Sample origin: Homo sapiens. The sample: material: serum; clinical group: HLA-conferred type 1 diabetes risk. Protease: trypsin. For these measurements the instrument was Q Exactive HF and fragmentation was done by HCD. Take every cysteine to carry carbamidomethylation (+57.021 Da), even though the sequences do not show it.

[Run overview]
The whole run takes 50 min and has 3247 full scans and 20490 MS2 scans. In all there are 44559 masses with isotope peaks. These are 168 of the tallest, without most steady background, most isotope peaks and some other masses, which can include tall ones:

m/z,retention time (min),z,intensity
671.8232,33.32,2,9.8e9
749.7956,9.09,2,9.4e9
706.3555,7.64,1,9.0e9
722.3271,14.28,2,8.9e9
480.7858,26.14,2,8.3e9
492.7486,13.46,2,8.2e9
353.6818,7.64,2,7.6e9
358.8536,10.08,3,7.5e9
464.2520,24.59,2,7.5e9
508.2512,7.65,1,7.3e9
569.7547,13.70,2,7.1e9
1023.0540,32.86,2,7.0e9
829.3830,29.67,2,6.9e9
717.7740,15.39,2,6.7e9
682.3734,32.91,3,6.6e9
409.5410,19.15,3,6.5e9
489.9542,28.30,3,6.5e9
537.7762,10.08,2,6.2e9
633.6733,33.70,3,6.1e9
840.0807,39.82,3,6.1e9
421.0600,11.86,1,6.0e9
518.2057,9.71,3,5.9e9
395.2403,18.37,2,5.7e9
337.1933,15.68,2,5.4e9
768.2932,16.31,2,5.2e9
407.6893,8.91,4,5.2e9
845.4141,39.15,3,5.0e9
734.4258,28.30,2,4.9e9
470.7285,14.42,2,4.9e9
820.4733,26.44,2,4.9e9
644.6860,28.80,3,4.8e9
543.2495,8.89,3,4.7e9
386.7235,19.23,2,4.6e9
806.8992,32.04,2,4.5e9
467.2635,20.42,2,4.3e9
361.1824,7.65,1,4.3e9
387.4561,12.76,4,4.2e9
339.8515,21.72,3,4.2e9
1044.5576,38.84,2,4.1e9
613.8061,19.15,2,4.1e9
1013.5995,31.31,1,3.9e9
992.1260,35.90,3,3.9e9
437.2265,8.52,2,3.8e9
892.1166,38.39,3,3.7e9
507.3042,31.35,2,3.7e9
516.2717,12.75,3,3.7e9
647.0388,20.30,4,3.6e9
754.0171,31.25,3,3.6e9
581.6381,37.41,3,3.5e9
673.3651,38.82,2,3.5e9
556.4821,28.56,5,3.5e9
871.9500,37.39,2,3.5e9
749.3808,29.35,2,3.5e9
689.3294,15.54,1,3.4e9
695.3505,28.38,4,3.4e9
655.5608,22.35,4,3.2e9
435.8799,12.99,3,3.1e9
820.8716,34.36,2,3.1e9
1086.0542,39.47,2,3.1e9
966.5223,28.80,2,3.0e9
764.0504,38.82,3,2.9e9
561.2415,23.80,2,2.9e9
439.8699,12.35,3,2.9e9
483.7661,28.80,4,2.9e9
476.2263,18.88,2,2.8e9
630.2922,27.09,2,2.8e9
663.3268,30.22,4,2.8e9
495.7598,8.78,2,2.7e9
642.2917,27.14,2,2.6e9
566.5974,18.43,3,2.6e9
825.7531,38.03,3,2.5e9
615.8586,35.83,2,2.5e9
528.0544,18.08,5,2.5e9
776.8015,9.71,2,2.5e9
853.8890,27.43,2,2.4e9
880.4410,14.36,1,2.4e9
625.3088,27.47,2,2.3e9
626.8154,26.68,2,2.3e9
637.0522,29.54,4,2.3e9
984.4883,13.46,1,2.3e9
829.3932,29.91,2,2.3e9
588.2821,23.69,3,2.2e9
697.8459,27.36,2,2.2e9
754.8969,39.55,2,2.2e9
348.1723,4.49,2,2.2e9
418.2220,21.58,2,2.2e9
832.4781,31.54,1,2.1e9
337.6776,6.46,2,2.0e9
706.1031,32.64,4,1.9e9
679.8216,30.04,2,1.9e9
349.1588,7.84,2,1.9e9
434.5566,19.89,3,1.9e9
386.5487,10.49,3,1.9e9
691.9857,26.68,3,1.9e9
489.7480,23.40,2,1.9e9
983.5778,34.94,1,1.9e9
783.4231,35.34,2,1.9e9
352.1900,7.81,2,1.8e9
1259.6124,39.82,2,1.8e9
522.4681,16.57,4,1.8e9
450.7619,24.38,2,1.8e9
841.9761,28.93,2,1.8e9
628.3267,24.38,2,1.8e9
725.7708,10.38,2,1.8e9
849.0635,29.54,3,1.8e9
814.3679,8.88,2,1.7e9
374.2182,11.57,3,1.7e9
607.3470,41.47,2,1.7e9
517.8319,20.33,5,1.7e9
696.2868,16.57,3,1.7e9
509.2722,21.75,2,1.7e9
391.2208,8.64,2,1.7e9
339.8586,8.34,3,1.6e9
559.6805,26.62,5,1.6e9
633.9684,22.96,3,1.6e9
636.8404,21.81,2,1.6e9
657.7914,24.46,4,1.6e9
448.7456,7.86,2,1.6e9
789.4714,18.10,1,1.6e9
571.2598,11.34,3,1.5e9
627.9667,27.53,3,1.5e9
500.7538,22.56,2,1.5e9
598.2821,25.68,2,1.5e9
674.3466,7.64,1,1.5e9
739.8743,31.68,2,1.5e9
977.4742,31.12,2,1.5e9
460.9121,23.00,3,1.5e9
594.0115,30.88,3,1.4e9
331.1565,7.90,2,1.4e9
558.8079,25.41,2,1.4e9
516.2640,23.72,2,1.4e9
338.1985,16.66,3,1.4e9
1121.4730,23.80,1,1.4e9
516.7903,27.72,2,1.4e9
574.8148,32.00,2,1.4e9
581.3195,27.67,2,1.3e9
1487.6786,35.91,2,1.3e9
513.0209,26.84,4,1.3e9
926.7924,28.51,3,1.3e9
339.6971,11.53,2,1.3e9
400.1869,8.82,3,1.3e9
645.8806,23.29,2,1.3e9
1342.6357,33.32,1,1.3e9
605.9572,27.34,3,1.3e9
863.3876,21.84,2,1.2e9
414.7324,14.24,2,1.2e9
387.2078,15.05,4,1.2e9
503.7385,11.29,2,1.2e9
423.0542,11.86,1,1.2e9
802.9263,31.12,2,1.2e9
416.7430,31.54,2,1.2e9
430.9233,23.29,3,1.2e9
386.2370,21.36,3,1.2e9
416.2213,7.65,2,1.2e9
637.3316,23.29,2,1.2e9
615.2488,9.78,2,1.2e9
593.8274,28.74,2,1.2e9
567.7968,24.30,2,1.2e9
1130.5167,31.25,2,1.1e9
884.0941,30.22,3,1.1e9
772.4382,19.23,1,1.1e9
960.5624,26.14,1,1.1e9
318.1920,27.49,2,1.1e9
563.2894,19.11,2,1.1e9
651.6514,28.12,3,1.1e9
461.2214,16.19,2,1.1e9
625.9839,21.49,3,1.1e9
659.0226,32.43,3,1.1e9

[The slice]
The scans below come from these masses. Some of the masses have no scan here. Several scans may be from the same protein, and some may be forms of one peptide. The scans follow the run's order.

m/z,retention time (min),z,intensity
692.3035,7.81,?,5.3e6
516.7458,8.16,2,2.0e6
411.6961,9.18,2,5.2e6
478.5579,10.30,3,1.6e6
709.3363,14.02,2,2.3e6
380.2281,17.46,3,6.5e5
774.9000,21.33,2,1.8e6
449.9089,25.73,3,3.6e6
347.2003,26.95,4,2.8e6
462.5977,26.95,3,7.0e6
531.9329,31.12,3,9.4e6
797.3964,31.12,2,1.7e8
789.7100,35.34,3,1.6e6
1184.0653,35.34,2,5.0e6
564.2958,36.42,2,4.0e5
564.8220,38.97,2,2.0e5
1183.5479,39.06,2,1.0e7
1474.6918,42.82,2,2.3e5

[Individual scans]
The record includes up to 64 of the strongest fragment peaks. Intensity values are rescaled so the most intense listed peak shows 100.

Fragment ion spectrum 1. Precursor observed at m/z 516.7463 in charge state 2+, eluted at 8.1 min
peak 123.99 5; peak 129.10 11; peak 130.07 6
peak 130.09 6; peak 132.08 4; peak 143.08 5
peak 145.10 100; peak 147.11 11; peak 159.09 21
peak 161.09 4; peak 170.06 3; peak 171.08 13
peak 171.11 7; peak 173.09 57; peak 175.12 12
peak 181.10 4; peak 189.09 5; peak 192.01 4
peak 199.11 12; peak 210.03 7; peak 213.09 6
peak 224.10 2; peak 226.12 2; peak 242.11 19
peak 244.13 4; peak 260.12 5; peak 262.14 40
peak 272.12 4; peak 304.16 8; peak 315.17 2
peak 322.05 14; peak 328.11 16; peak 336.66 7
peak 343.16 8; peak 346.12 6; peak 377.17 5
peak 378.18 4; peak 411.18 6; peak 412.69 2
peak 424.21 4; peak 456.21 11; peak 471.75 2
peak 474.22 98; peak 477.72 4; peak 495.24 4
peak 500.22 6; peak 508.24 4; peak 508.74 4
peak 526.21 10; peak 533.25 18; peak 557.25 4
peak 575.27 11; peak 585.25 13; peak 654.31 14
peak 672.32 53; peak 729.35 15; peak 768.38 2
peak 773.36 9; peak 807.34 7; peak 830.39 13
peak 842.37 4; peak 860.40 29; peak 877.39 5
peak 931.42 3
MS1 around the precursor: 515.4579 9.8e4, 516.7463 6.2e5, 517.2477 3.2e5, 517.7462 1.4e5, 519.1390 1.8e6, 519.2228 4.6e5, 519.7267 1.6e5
Labelled peaks:
147.11	y1
262.14	y2
377.17	y3
474.22	y4
575.27	y5
672.32	y6
336.66	y6++
773.36	y7
860.40	y8
173.09	b2
260.12	b3
129.10	y1-H2O
130.09	y1-NH3
244.13	y2-H2O
456.21	y4-H2O
557.25	y5-H2O
654.31	y6-H2O
378.18	y7-H2O++
242.11	b3-H2O
343.16	b4-H2O
145.10	a2
161.09	int(ST-CO)
171.08	int(ST-H2O)
171.11	int(TP-CO)
181.10	int(TP-H2O)
189.09	int(ST)
199.11	int(TP)
213.09	int(PD)
328.11	int(PDD)
411.18	int(PTPD)
526.21	int(PTPDD)
Peptide call: TASTPTPDDK
Confidence in the match: 99%

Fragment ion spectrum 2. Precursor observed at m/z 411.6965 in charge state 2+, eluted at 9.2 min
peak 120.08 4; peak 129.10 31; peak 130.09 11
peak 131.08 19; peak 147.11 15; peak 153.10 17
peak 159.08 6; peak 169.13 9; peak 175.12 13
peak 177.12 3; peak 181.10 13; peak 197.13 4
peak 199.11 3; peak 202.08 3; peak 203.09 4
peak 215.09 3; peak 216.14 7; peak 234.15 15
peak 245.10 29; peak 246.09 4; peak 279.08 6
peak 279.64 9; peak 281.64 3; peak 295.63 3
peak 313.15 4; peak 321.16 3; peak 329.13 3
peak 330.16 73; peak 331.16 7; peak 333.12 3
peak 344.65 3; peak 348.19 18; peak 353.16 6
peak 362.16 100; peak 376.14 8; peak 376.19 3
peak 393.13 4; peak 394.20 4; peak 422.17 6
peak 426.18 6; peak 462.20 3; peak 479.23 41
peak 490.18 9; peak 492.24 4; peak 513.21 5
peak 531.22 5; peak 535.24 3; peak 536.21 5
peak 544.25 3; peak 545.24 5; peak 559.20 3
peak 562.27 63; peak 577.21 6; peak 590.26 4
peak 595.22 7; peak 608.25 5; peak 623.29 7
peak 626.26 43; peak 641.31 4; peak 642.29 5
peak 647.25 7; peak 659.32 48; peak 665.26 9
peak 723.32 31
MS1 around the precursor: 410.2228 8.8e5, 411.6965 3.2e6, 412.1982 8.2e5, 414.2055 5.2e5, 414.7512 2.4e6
Labelled peaks:
147.11	y1
234.15	y2
348.19	y3
479.23	y4
626.26	y5
723.32	y6
362.16	y6++
197.13	b2
129.10	y1-H2O
130.09	y1-NH3
216.14	y2-H2O
331.16	y3-NH3
562.27	y5-CH4SO
608.25	y5-H2O
659.32	y6-CH4SO
330.16	y6-CH4SO++
353.16	y6-H2O++
169.13	a2
333.12	int(MNS)
376.14	int(PM(+15.99)M)
393.13	int(M(+15.99)MN)
490.18	int(PM(+15.99)MN)
577.21	int(PM(+15.99)MNS)
Peptide call: VPM(+15.99)MNSK
Confidence in the match: 98%

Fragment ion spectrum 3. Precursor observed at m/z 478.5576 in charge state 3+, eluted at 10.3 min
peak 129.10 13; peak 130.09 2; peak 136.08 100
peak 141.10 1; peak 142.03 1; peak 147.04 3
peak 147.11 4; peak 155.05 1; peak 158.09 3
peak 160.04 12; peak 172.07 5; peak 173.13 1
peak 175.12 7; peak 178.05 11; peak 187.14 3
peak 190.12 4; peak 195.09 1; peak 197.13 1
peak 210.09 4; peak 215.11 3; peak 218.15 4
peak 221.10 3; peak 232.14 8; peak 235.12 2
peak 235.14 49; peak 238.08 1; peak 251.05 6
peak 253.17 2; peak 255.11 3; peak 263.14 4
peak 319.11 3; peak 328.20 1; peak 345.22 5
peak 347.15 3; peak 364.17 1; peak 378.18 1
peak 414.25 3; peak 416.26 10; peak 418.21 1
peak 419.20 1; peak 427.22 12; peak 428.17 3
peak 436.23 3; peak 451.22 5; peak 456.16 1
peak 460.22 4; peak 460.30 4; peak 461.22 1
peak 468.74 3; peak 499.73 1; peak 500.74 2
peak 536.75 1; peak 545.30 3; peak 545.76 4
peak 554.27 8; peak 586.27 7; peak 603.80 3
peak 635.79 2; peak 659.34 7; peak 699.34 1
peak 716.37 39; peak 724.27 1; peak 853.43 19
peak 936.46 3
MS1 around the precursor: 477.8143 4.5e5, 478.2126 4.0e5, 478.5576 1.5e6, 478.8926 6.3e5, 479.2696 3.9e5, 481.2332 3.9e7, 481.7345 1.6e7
Labelled peaks:
175.12	y1
232.14	y2
345.22	y3
416.26	y4
545.30	y5
659.34	y6
716.37	y7
853.43	y8
427.22	y8++
500.74	y9++
586.27	y11++
635.79	y12++
263.14	b2
158.09	y1-NH3
215.11	y2-NH3
328.20	y3-NH3
699.34	y7-NH3
418.21	y8-H2O++
936.46	y9-CH4SO
468.74	y9-CH4SO++
554.27	y11-CH4SO++
603.80	y12-CH4SO++
235.14	a2
172.07	int(GN)
195.09	int(HG)
319.11	int(GNM(+15.99))
456.16	int(GNM(+15.99)H)
136.08	imm(Y)
Peptide call: YVGNM(+15.99)HGNEALGR
Confidence in the match: 99%

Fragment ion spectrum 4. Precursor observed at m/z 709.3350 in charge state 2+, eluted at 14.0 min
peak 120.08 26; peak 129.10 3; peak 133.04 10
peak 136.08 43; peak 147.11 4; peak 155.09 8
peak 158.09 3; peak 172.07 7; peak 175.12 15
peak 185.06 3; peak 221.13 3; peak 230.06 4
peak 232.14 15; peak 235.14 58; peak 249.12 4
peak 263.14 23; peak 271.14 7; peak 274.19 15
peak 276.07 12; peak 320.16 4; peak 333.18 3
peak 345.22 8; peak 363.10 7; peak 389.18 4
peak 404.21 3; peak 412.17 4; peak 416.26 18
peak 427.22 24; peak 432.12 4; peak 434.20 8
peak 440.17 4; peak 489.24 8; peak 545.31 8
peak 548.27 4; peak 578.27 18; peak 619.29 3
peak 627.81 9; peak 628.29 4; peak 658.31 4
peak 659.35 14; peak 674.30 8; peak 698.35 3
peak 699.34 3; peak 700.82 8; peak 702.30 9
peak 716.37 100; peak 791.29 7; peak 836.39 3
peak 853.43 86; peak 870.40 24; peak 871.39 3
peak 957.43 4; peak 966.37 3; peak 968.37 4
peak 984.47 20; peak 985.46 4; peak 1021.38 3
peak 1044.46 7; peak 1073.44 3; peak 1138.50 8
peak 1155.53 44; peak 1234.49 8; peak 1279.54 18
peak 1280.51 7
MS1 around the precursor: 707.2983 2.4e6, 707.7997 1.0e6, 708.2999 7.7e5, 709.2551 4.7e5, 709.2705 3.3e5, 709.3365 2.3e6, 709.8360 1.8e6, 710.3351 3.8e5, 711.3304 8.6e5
Compared with scan 3, the neutral mass is about 16.00 Da lighter. The peaks in common include scan 3's y2, y3, y4, y5, y6, y7, y8 and y8++. Shifted by that mass, divided by the ion's charge: scan 3's y11++ to 578.27, y12++ to 627.81.
Labelled peaks:
175.12	y1
232.14	y2
345.22	y3
416.26	y4
545.31	y5
659.35	y6
716.37	y7
853.43	y8
427.22	y8++
984.47	y9
1155.53	y11
578.27	y11++
627.81	y12++
263.14	b2
320.16	b3
434.20	b4
702.30	b6
1073.44	b10
158.09	y1-NH3
698.35	y7-H2O
699.34	y7-NH3
836.39	y8-NH3
1138.50	y11-NH3
619.29	y12-NH3++
235.14	a2
674.30	a6
700.82	p-NH3++
172.07	int(GN)
271.14	int(VGN)
440.17	int(GNMH)
136.08	imm(Y)
Peptide call: YVGNMHGNEALGR
Confidence in the match: 99%

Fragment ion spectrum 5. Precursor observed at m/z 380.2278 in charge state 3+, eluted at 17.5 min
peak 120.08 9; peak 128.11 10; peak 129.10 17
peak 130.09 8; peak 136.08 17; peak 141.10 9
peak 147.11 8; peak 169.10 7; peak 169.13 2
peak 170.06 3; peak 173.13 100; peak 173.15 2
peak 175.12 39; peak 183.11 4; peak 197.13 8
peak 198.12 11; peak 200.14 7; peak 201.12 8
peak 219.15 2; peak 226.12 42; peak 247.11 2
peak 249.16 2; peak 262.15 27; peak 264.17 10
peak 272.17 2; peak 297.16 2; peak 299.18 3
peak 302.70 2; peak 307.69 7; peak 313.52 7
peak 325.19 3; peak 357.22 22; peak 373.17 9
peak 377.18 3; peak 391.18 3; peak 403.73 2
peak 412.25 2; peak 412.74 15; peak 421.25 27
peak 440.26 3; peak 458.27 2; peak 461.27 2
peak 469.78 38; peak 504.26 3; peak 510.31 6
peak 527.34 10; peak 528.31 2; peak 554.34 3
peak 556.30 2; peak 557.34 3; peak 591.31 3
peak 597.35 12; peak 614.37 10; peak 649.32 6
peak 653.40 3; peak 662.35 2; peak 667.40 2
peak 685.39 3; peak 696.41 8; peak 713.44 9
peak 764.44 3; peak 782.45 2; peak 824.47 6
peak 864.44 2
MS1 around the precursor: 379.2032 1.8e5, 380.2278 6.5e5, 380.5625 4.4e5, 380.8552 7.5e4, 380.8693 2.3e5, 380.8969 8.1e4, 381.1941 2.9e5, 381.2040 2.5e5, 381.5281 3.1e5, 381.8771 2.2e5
Labelled peaks:
175.12	y1
527.34	y4
264.17	y4++
614.37	y5
307.69	y5++
713.44	y6
357.22	y6++
421.25	y7++
469.78	y8++
313.52	y8+++
201.12	b2
510.31	y4-NH3
597.35	y5-NH3
299.18	y5-NH3++
696.41	y6-NH3
824.47	y7-NH3
412.25	y7-H2O++
412.74	y7-NH3++
461.27	y8-NH3++
183.11	b2-H2O
173.13	a2
169.13	int(PV-CO)
197.13	int(PV)
198.12	int(PQ-CO)
226.12	int(PQ)
325.19	int(PQV)
440.26	int(SPVR)
Peptide call: SIPQVSPVRR
Confidence in the match: 99%

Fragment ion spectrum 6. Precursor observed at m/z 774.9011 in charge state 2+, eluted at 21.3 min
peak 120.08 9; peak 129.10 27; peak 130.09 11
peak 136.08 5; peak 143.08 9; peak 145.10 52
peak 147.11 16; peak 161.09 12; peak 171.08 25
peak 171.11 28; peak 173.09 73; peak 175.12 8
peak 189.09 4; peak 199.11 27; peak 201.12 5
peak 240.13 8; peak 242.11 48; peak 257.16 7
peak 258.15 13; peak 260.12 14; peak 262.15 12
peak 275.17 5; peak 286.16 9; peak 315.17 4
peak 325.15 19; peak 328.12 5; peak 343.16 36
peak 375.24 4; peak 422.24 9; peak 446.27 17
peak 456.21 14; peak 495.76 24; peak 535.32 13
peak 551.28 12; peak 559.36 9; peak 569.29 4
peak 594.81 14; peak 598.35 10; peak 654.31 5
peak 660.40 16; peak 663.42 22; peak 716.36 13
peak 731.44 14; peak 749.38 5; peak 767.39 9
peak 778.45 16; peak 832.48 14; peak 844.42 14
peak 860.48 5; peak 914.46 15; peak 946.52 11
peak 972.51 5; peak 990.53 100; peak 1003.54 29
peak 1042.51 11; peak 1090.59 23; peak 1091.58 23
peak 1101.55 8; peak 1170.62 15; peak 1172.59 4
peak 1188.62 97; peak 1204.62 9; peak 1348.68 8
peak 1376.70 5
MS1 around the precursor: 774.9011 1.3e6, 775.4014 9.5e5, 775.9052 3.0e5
Compared with scan 1, this peptide measures about 516.31 Da heavier. Shared peaks include that scan's b2, b3 and y1. Shifted by that mass, divided by the ion's charge: scan 1's y2 to 778.45 (y6 here), y4 to 990.53 (y8 here), y5 to 1091.58 (y9 here), y6 to 1188.62 (y10 here), y6++ to 594.81 (y10++ here).
Labelled peaks:
147.11	y1
275.17	y2
422.24	y3
535.32	y4
663.42	y5
778.45	y6
990.53	y8
495.76	y8++
1091.58	y9
1188.62	y10
594.81	y10++
1376.70	y12
173.09	b2
260.12	b3
129.10	y1-H2O
130.09	y1-NH3
257.16	y2-H2O
258.15	y2-NH3
972.51	y8-H2O
1170.62	y10-H2O
242.11	b3-H2O
343.16	b4-H2O
145.10	a2
161.09	int(ST-CO)
171.08	int(ST-H2O)
171.11	int(TP-CO)
189.09	int(ST)
199.11	int(TP)
328.12	int(PDD)
456.21	int(PDDK)
569.29	int(PDDKL)
654.31	int(PTPDDK)
716.36	int(PDDKLF)
120.08	imm(F)
Peptide call: TASTPTPDDKLFQK
Confidence in the match: 99%

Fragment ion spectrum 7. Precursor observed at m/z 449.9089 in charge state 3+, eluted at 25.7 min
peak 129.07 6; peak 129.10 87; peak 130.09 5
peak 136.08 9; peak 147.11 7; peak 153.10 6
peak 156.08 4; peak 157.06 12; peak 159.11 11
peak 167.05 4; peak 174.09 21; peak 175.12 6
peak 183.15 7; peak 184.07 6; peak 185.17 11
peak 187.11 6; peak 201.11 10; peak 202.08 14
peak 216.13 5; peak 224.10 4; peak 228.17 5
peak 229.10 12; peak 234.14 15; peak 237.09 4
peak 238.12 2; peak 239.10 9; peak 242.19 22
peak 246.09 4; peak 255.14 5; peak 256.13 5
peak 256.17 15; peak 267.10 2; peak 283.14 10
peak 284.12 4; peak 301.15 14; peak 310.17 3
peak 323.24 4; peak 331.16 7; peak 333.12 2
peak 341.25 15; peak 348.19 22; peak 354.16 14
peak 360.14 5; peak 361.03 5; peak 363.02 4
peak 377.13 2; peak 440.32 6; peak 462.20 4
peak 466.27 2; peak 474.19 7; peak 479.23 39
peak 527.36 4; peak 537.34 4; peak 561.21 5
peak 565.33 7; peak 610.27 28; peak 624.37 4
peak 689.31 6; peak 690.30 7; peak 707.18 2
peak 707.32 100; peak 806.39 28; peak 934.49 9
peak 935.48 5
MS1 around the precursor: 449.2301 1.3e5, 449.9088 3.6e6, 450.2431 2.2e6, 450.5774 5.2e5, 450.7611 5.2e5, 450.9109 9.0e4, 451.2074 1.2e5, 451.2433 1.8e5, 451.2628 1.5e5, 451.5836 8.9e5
Relative to scan 2, the neutral mass is about 525.33 Da heavier. Recurring here: scan 2's y1, y2, y3 and y4.
Labelled peaks:
147.11	y1
234.14	y2
348.19	y3
479.23	y4
610.27	y5
707.32	y6
354.16	y6++
806.39	y7
934.49	y8
202.08	b2
301.15	b3
129.10	y1-H2O
130.09	y1-NH3
216.13	y2-H2O
331.16	y3-NH3
462.20	y4-NH3
689.31	y6-H2O
690.30	y6-NH3
184.07	b2-H2O
283.14	b3-H2O
284.12	b3-NH3
624.37	b6-NH3
174.09	a2
159.11	int(SV-CO)
187.11	int(SV)
201.11	int(PM-CO)
228.17	int(KV)
229.10	int(PM)
242.19	int(IK)
246.09	int(MN)
333.12	int(MNS)
341.25	int(VIK)
360.14	int(PMM)
377.13	int(MMN)
440.32	int(VIKV)
474.19	int(PMMN)
561.21	int(PMMNS)
Peptide call: NSVIKVPMMNSK
Confidence in the match: 99%

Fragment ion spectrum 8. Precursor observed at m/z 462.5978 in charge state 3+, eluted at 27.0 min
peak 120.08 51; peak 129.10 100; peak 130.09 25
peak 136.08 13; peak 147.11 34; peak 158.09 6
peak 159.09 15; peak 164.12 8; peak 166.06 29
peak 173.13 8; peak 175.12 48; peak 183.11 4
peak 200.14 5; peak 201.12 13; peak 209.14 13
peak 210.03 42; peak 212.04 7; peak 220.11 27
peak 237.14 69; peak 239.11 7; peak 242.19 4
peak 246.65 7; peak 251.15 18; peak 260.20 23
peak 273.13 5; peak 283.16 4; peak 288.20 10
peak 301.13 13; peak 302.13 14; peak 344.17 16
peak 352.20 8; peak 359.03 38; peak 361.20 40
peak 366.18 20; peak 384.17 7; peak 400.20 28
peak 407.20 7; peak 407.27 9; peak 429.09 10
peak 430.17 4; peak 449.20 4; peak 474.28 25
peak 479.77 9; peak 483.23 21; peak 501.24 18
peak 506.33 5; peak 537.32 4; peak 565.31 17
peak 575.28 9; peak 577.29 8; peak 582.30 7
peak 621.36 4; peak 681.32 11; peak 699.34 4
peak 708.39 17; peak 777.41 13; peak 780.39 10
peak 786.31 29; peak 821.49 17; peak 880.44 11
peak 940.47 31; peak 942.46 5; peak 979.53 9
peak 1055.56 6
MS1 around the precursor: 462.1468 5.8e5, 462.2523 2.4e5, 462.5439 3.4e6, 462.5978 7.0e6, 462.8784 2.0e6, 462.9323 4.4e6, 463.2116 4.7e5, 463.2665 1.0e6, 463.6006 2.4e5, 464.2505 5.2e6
Labelled peaks:
147.11	y1
260.20	y2
407.27	y3
506.33	y4
621.36	y5
708.39	y6
821.49	y7
479.77	y8++
200.14	b2
565.31	b5
283.16	b5++
880.44	b8
979.53	b9
129.10	y1-H2O
130.09	y1-NH3
242.19	y2-H2O
183.11	b2-NH3
537.32	a5
302.13	int(SDV)
366.18	int(DLH)
449.20	int(SDVF)
120.08	imm(F)
Peptide call: AKDLHLSDVFLK
Confidence in the match: 99%

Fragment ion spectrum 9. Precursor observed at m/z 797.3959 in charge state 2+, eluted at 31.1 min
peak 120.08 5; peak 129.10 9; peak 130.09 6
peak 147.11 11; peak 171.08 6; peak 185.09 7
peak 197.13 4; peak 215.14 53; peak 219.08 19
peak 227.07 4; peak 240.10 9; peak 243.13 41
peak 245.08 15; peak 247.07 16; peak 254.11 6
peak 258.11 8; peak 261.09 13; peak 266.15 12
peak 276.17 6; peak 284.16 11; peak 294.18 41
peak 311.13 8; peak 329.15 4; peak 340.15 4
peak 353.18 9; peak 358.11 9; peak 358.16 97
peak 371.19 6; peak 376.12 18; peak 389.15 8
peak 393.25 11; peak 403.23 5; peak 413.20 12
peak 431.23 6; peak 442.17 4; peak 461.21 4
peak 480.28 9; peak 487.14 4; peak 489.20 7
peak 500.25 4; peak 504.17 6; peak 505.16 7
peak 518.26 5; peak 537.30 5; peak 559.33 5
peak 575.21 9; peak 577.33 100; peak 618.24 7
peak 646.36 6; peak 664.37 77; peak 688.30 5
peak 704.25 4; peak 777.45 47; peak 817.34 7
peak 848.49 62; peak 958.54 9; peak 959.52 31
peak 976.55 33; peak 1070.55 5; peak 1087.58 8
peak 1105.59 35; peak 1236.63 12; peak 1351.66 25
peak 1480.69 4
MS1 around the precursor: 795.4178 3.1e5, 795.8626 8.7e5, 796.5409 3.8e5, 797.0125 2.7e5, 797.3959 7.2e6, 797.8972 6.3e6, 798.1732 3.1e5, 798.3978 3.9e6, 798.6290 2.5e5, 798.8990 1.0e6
Labelled peaks:
147.11	y1
294.18	y2
393.25	y3
480.28	y4
577.33	y5
664.37	y6
777.45	y7
848.49	y8
976.55	y9
1105.59	y10
1236.63	y11
1351.66	y12
1480.69	y13
243.13	b2
358.16	b3
489.20	b4
618.24	b5
817.34	b7
129.10	y1-H2O
130.09	y1-NH3
276.17	y2-H2O
559.33	y5-H2O
646.36	y6-H2O
958.54	y9-H2O
959.52	y9-NH3
1087.58	y10-H2O
340.15	b3-H2O
215.14	a2
461.21	a4
185.09	int(SP)
219.08	int(DM-CO)
227.07	int(ED-H2O)
240.10	int(EQ-H2O)
245.08	int(ED)
247.07	int(DM)
258.11	int(EQ)
261.09	int(ME)
266.15	int(PSV-H2O)
284.16	int(PSV)
311.13	int(EQA-H2O)
329.15	int(EQA)
358.11	int(EDM-H2O)
371.19	int(SPSV)
376.12	int(EDM)
389.15	int(MEQ)
431.23	int(PSVF)
504.17	int(DMEQ)
505.16	int(EDME)
120.08	imm(F)
Peptide call: LEDMEQALSPSVFK
Confidence in the match: 99%

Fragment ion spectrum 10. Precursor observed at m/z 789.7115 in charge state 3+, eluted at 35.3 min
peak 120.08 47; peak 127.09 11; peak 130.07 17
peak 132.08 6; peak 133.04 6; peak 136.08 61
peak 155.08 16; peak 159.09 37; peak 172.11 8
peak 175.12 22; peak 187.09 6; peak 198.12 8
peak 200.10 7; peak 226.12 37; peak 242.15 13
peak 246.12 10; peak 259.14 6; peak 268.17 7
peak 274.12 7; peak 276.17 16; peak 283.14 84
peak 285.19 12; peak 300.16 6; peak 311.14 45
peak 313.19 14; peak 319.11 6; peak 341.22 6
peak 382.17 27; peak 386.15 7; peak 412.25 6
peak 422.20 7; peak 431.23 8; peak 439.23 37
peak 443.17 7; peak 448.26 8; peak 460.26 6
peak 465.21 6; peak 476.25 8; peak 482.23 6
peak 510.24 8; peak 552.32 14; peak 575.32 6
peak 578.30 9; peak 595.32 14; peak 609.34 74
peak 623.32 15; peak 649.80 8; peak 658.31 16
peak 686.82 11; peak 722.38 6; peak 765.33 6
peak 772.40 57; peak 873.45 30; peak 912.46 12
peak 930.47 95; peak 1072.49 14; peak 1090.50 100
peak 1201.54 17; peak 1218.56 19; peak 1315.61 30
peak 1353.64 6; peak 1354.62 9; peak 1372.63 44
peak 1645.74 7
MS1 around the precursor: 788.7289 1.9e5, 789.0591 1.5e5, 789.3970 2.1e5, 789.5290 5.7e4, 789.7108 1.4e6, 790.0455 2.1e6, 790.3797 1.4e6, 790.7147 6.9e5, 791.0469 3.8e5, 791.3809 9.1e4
Labelled peaks:
175.12	y1
276.17	y2
439.23	y3
552.32	y4
609.34	y5
772.40	y6
873.45	y7
930.47	y8
1090.50	y9
1218.56	y10
1315.61	y11
658.31	y11++
1372.63	y12
686.82	y12++
1645.74	y14
311.14	b2
382.17	b3
510.24	b5
623.32	b6
722.38	b7
259.14	y2-NH3
422.20	y3-NH3
912.46	y8-H2O
1072.49	y9-H2O
1201.54	y10-NH3
649.80	y11-NH3++
1354.62	y12-H2O
283.14	a2
595.32	a6
127.09	int(GP-CO)
155.08	int(GP)
198.12	int(PQ-CO)
200.10	int(AAG)
226.12	int(PQ)
242.15	int(AGL)
246.12	int(SW-CO)
274.12	int(SW)
313.19	int(AAGL)
319.11	int(CGT)
341.22	int(AGLV)
386.15	int(PQC)
443.17	int(GPQC)
120.08	imm(F)
133.04	imm(C(cam))
136.08	imm(Y)
159.09	imm(W)
Peptide call: FYAAGLVSWGPQCGTYGLYTR
Confidence in the match: 99%

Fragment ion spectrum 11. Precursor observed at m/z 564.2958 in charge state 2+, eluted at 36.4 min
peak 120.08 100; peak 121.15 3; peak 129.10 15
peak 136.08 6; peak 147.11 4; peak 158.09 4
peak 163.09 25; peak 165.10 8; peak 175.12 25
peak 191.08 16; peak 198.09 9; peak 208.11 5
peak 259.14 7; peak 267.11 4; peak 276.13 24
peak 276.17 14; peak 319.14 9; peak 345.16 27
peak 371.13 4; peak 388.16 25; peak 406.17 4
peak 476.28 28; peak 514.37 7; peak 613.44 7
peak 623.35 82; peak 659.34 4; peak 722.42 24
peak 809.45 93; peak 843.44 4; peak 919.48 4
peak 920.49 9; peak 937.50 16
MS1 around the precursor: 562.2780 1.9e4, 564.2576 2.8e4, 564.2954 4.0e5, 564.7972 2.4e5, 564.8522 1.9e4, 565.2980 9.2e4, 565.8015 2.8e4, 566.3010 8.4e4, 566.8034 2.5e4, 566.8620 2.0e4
Labelled peaks:
175.12	y1
276.17	y2
476.28	y4
623.35	y5
722.42	y6
809.45	y7
937.50	y8
191.08	b1
319.14	b2
406.17	b3
158.09	y1-NH3
259.14	y2-NH3
919.48	y8-H2O
920.49	y8-NH3
388.16	b3-H2O
163.09	a1
120.08	imm(F)
Peptide call: (+43.01)-FQSVFTVTR
Confidence in the match: 90%

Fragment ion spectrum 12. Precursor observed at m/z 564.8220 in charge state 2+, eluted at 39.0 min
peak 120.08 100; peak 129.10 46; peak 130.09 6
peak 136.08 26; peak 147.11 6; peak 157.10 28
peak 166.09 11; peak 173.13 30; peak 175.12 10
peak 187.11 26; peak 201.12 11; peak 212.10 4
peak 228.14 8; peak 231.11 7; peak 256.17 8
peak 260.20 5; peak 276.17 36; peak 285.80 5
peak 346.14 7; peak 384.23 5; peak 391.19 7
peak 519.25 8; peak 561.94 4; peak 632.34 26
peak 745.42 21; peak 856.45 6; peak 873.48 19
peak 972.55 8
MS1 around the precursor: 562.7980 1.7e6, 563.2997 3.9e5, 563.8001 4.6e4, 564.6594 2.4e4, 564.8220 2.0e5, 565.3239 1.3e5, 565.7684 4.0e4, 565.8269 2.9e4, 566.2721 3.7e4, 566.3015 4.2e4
Labelled peaks:
175.12	y1
276.17	y2
391.19	y3
519.25	y4
632.34	y5
745.42	y6
873.48	y7
972.55	y8
157.10	b1
256.17	b2
384.23	b3
856.45	y7-NH3
129.10	a1
228.14	int(VQ)
Peptide call: (+43.01)-IVQLIQDTR
Confidence in the match: 90%

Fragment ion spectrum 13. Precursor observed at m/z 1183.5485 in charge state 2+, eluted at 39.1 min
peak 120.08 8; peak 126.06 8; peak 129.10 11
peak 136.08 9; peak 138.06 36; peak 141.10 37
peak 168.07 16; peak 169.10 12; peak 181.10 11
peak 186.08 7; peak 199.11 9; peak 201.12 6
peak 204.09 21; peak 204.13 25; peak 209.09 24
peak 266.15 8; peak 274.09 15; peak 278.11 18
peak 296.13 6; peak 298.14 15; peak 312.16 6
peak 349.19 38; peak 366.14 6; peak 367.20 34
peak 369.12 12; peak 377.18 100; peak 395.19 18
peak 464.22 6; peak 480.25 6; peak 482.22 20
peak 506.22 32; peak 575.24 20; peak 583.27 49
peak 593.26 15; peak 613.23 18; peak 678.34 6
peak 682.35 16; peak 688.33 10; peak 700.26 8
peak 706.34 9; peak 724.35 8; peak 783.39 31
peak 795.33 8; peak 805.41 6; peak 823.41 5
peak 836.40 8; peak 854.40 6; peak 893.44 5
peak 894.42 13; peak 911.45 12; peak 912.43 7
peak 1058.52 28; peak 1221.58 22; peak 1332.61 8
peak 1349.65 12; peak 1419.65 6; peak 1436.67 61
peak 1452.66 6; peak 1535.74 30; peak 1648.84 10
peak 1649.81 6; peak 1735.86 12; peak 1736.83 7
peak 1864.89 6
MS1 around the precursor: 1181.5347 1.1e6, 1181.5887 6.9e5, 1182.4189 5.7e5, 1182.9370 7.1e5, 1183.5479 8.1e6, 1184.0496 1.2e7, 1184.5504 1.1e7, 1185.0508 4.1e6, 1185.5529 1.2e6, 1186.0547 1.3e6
Labelled peaks: no ion series assigned
Peptide call: unidentified

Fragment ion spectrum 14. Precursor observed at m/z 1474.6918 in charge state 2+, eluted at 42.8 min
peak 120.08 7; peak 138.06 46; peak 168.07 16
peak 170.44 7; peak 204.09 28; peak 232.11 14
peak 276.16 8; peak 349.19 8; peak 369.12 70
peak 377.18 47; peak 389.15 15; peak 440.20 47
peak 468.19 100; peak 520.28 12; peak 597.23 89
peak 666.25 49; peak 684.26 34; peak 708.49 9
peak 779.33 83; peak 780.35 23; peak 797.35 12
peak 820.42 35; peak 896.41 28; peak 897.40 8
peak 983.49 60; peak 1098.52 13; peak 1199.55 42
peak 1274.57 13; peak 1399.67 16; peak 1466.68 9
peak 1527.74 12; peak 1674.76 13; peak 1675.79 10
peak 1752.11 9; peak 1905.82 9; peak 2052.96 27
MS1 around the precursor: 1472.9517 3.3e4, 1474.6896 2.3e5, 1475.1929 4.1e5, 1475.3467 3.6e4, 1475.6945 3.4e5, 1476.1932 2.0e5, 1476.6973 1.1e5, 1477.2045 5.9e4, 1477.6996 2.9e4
Labelled peaks:
276.16	y2
520.28	y4
820.42	y7
983.49	y8
1098.52	y9
1199.55	y10
1399.67	y12
1527.74	y13
2052.96	y17
369.12	b3
468.19	b4
597.23	b5
684.26	b6
797.35	b7
896.41	b8
1274.57	b11
666.25	b6-H2O
779.33	b7-H2O
440.20	a4
349.19	int(YGK)
377.18	int(FQT)
389.15	int(CVE)
120.08	imm(F)
Peptide call: (-18.01)-EPCVESLVSQYFQTVTDYGKDLMEK
Confidence in the match: 75%

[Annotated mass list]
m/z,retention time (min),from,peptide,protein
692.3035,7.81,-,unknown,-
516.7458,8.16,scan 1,TASTPTPDDK,CPN1
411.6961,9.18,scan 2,VPM(+15.99)MNSK,SERPING1
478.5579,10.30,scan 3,YVGNM(+15.99)HGNEALGR,CPN1
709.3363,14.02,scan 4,YVGNMHGNEALGR,CPN1
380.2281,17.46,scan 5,SIPQVSPVRR,CPN1
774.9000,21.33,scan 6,TASTPTPDDKLFQK,CPN1
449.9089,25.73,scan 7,NSVIKVPMMNSK,SERPING1
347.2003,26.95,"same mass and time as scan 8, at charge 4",AKDLHLSDVFLK,C6
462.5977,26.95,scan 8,AKDLHLSDVFLK,C6
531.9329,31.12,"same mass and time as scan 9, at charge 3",LEDMEQALSPSVFK,SERPING1
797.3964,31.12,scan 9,LEDMEQALSPSVFK,SERPING1
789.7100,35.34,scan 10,FYAAGLVSWGPQCGTYGLYTR,C1S
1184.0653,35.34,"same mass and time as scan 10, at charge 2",FYAAGLVSWGPQCGTYGLYTR,C1S
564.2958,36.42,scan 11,(+43.01)-FQSVFTVTR,C1QC
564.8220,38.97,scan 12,(+43.01)-IVQLIQDTR,CPN1
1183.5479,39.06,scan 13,unknown,-
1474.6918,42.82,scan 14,(-18.01)-EPCVESLVSQYFQTVTDYGKDLMEK (uncertain),"APOA2, if the peptide is right"

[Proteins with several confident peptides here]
- Scans 1, 3, 4, 5, 6 and 12: 5 peptides of Carboxypeptidase N catalytic chain (CPN1, P15169). These scans cover residues 81-93, 114-122, 240-253 and 418-427 of its 458 residues.
- Scans 2, 7 and 9: 3 peptides of Plasma protease C1 inhibitor (SERPING1, P05155). These scans cover residues 317-328 and 367-380 of its 500 residues.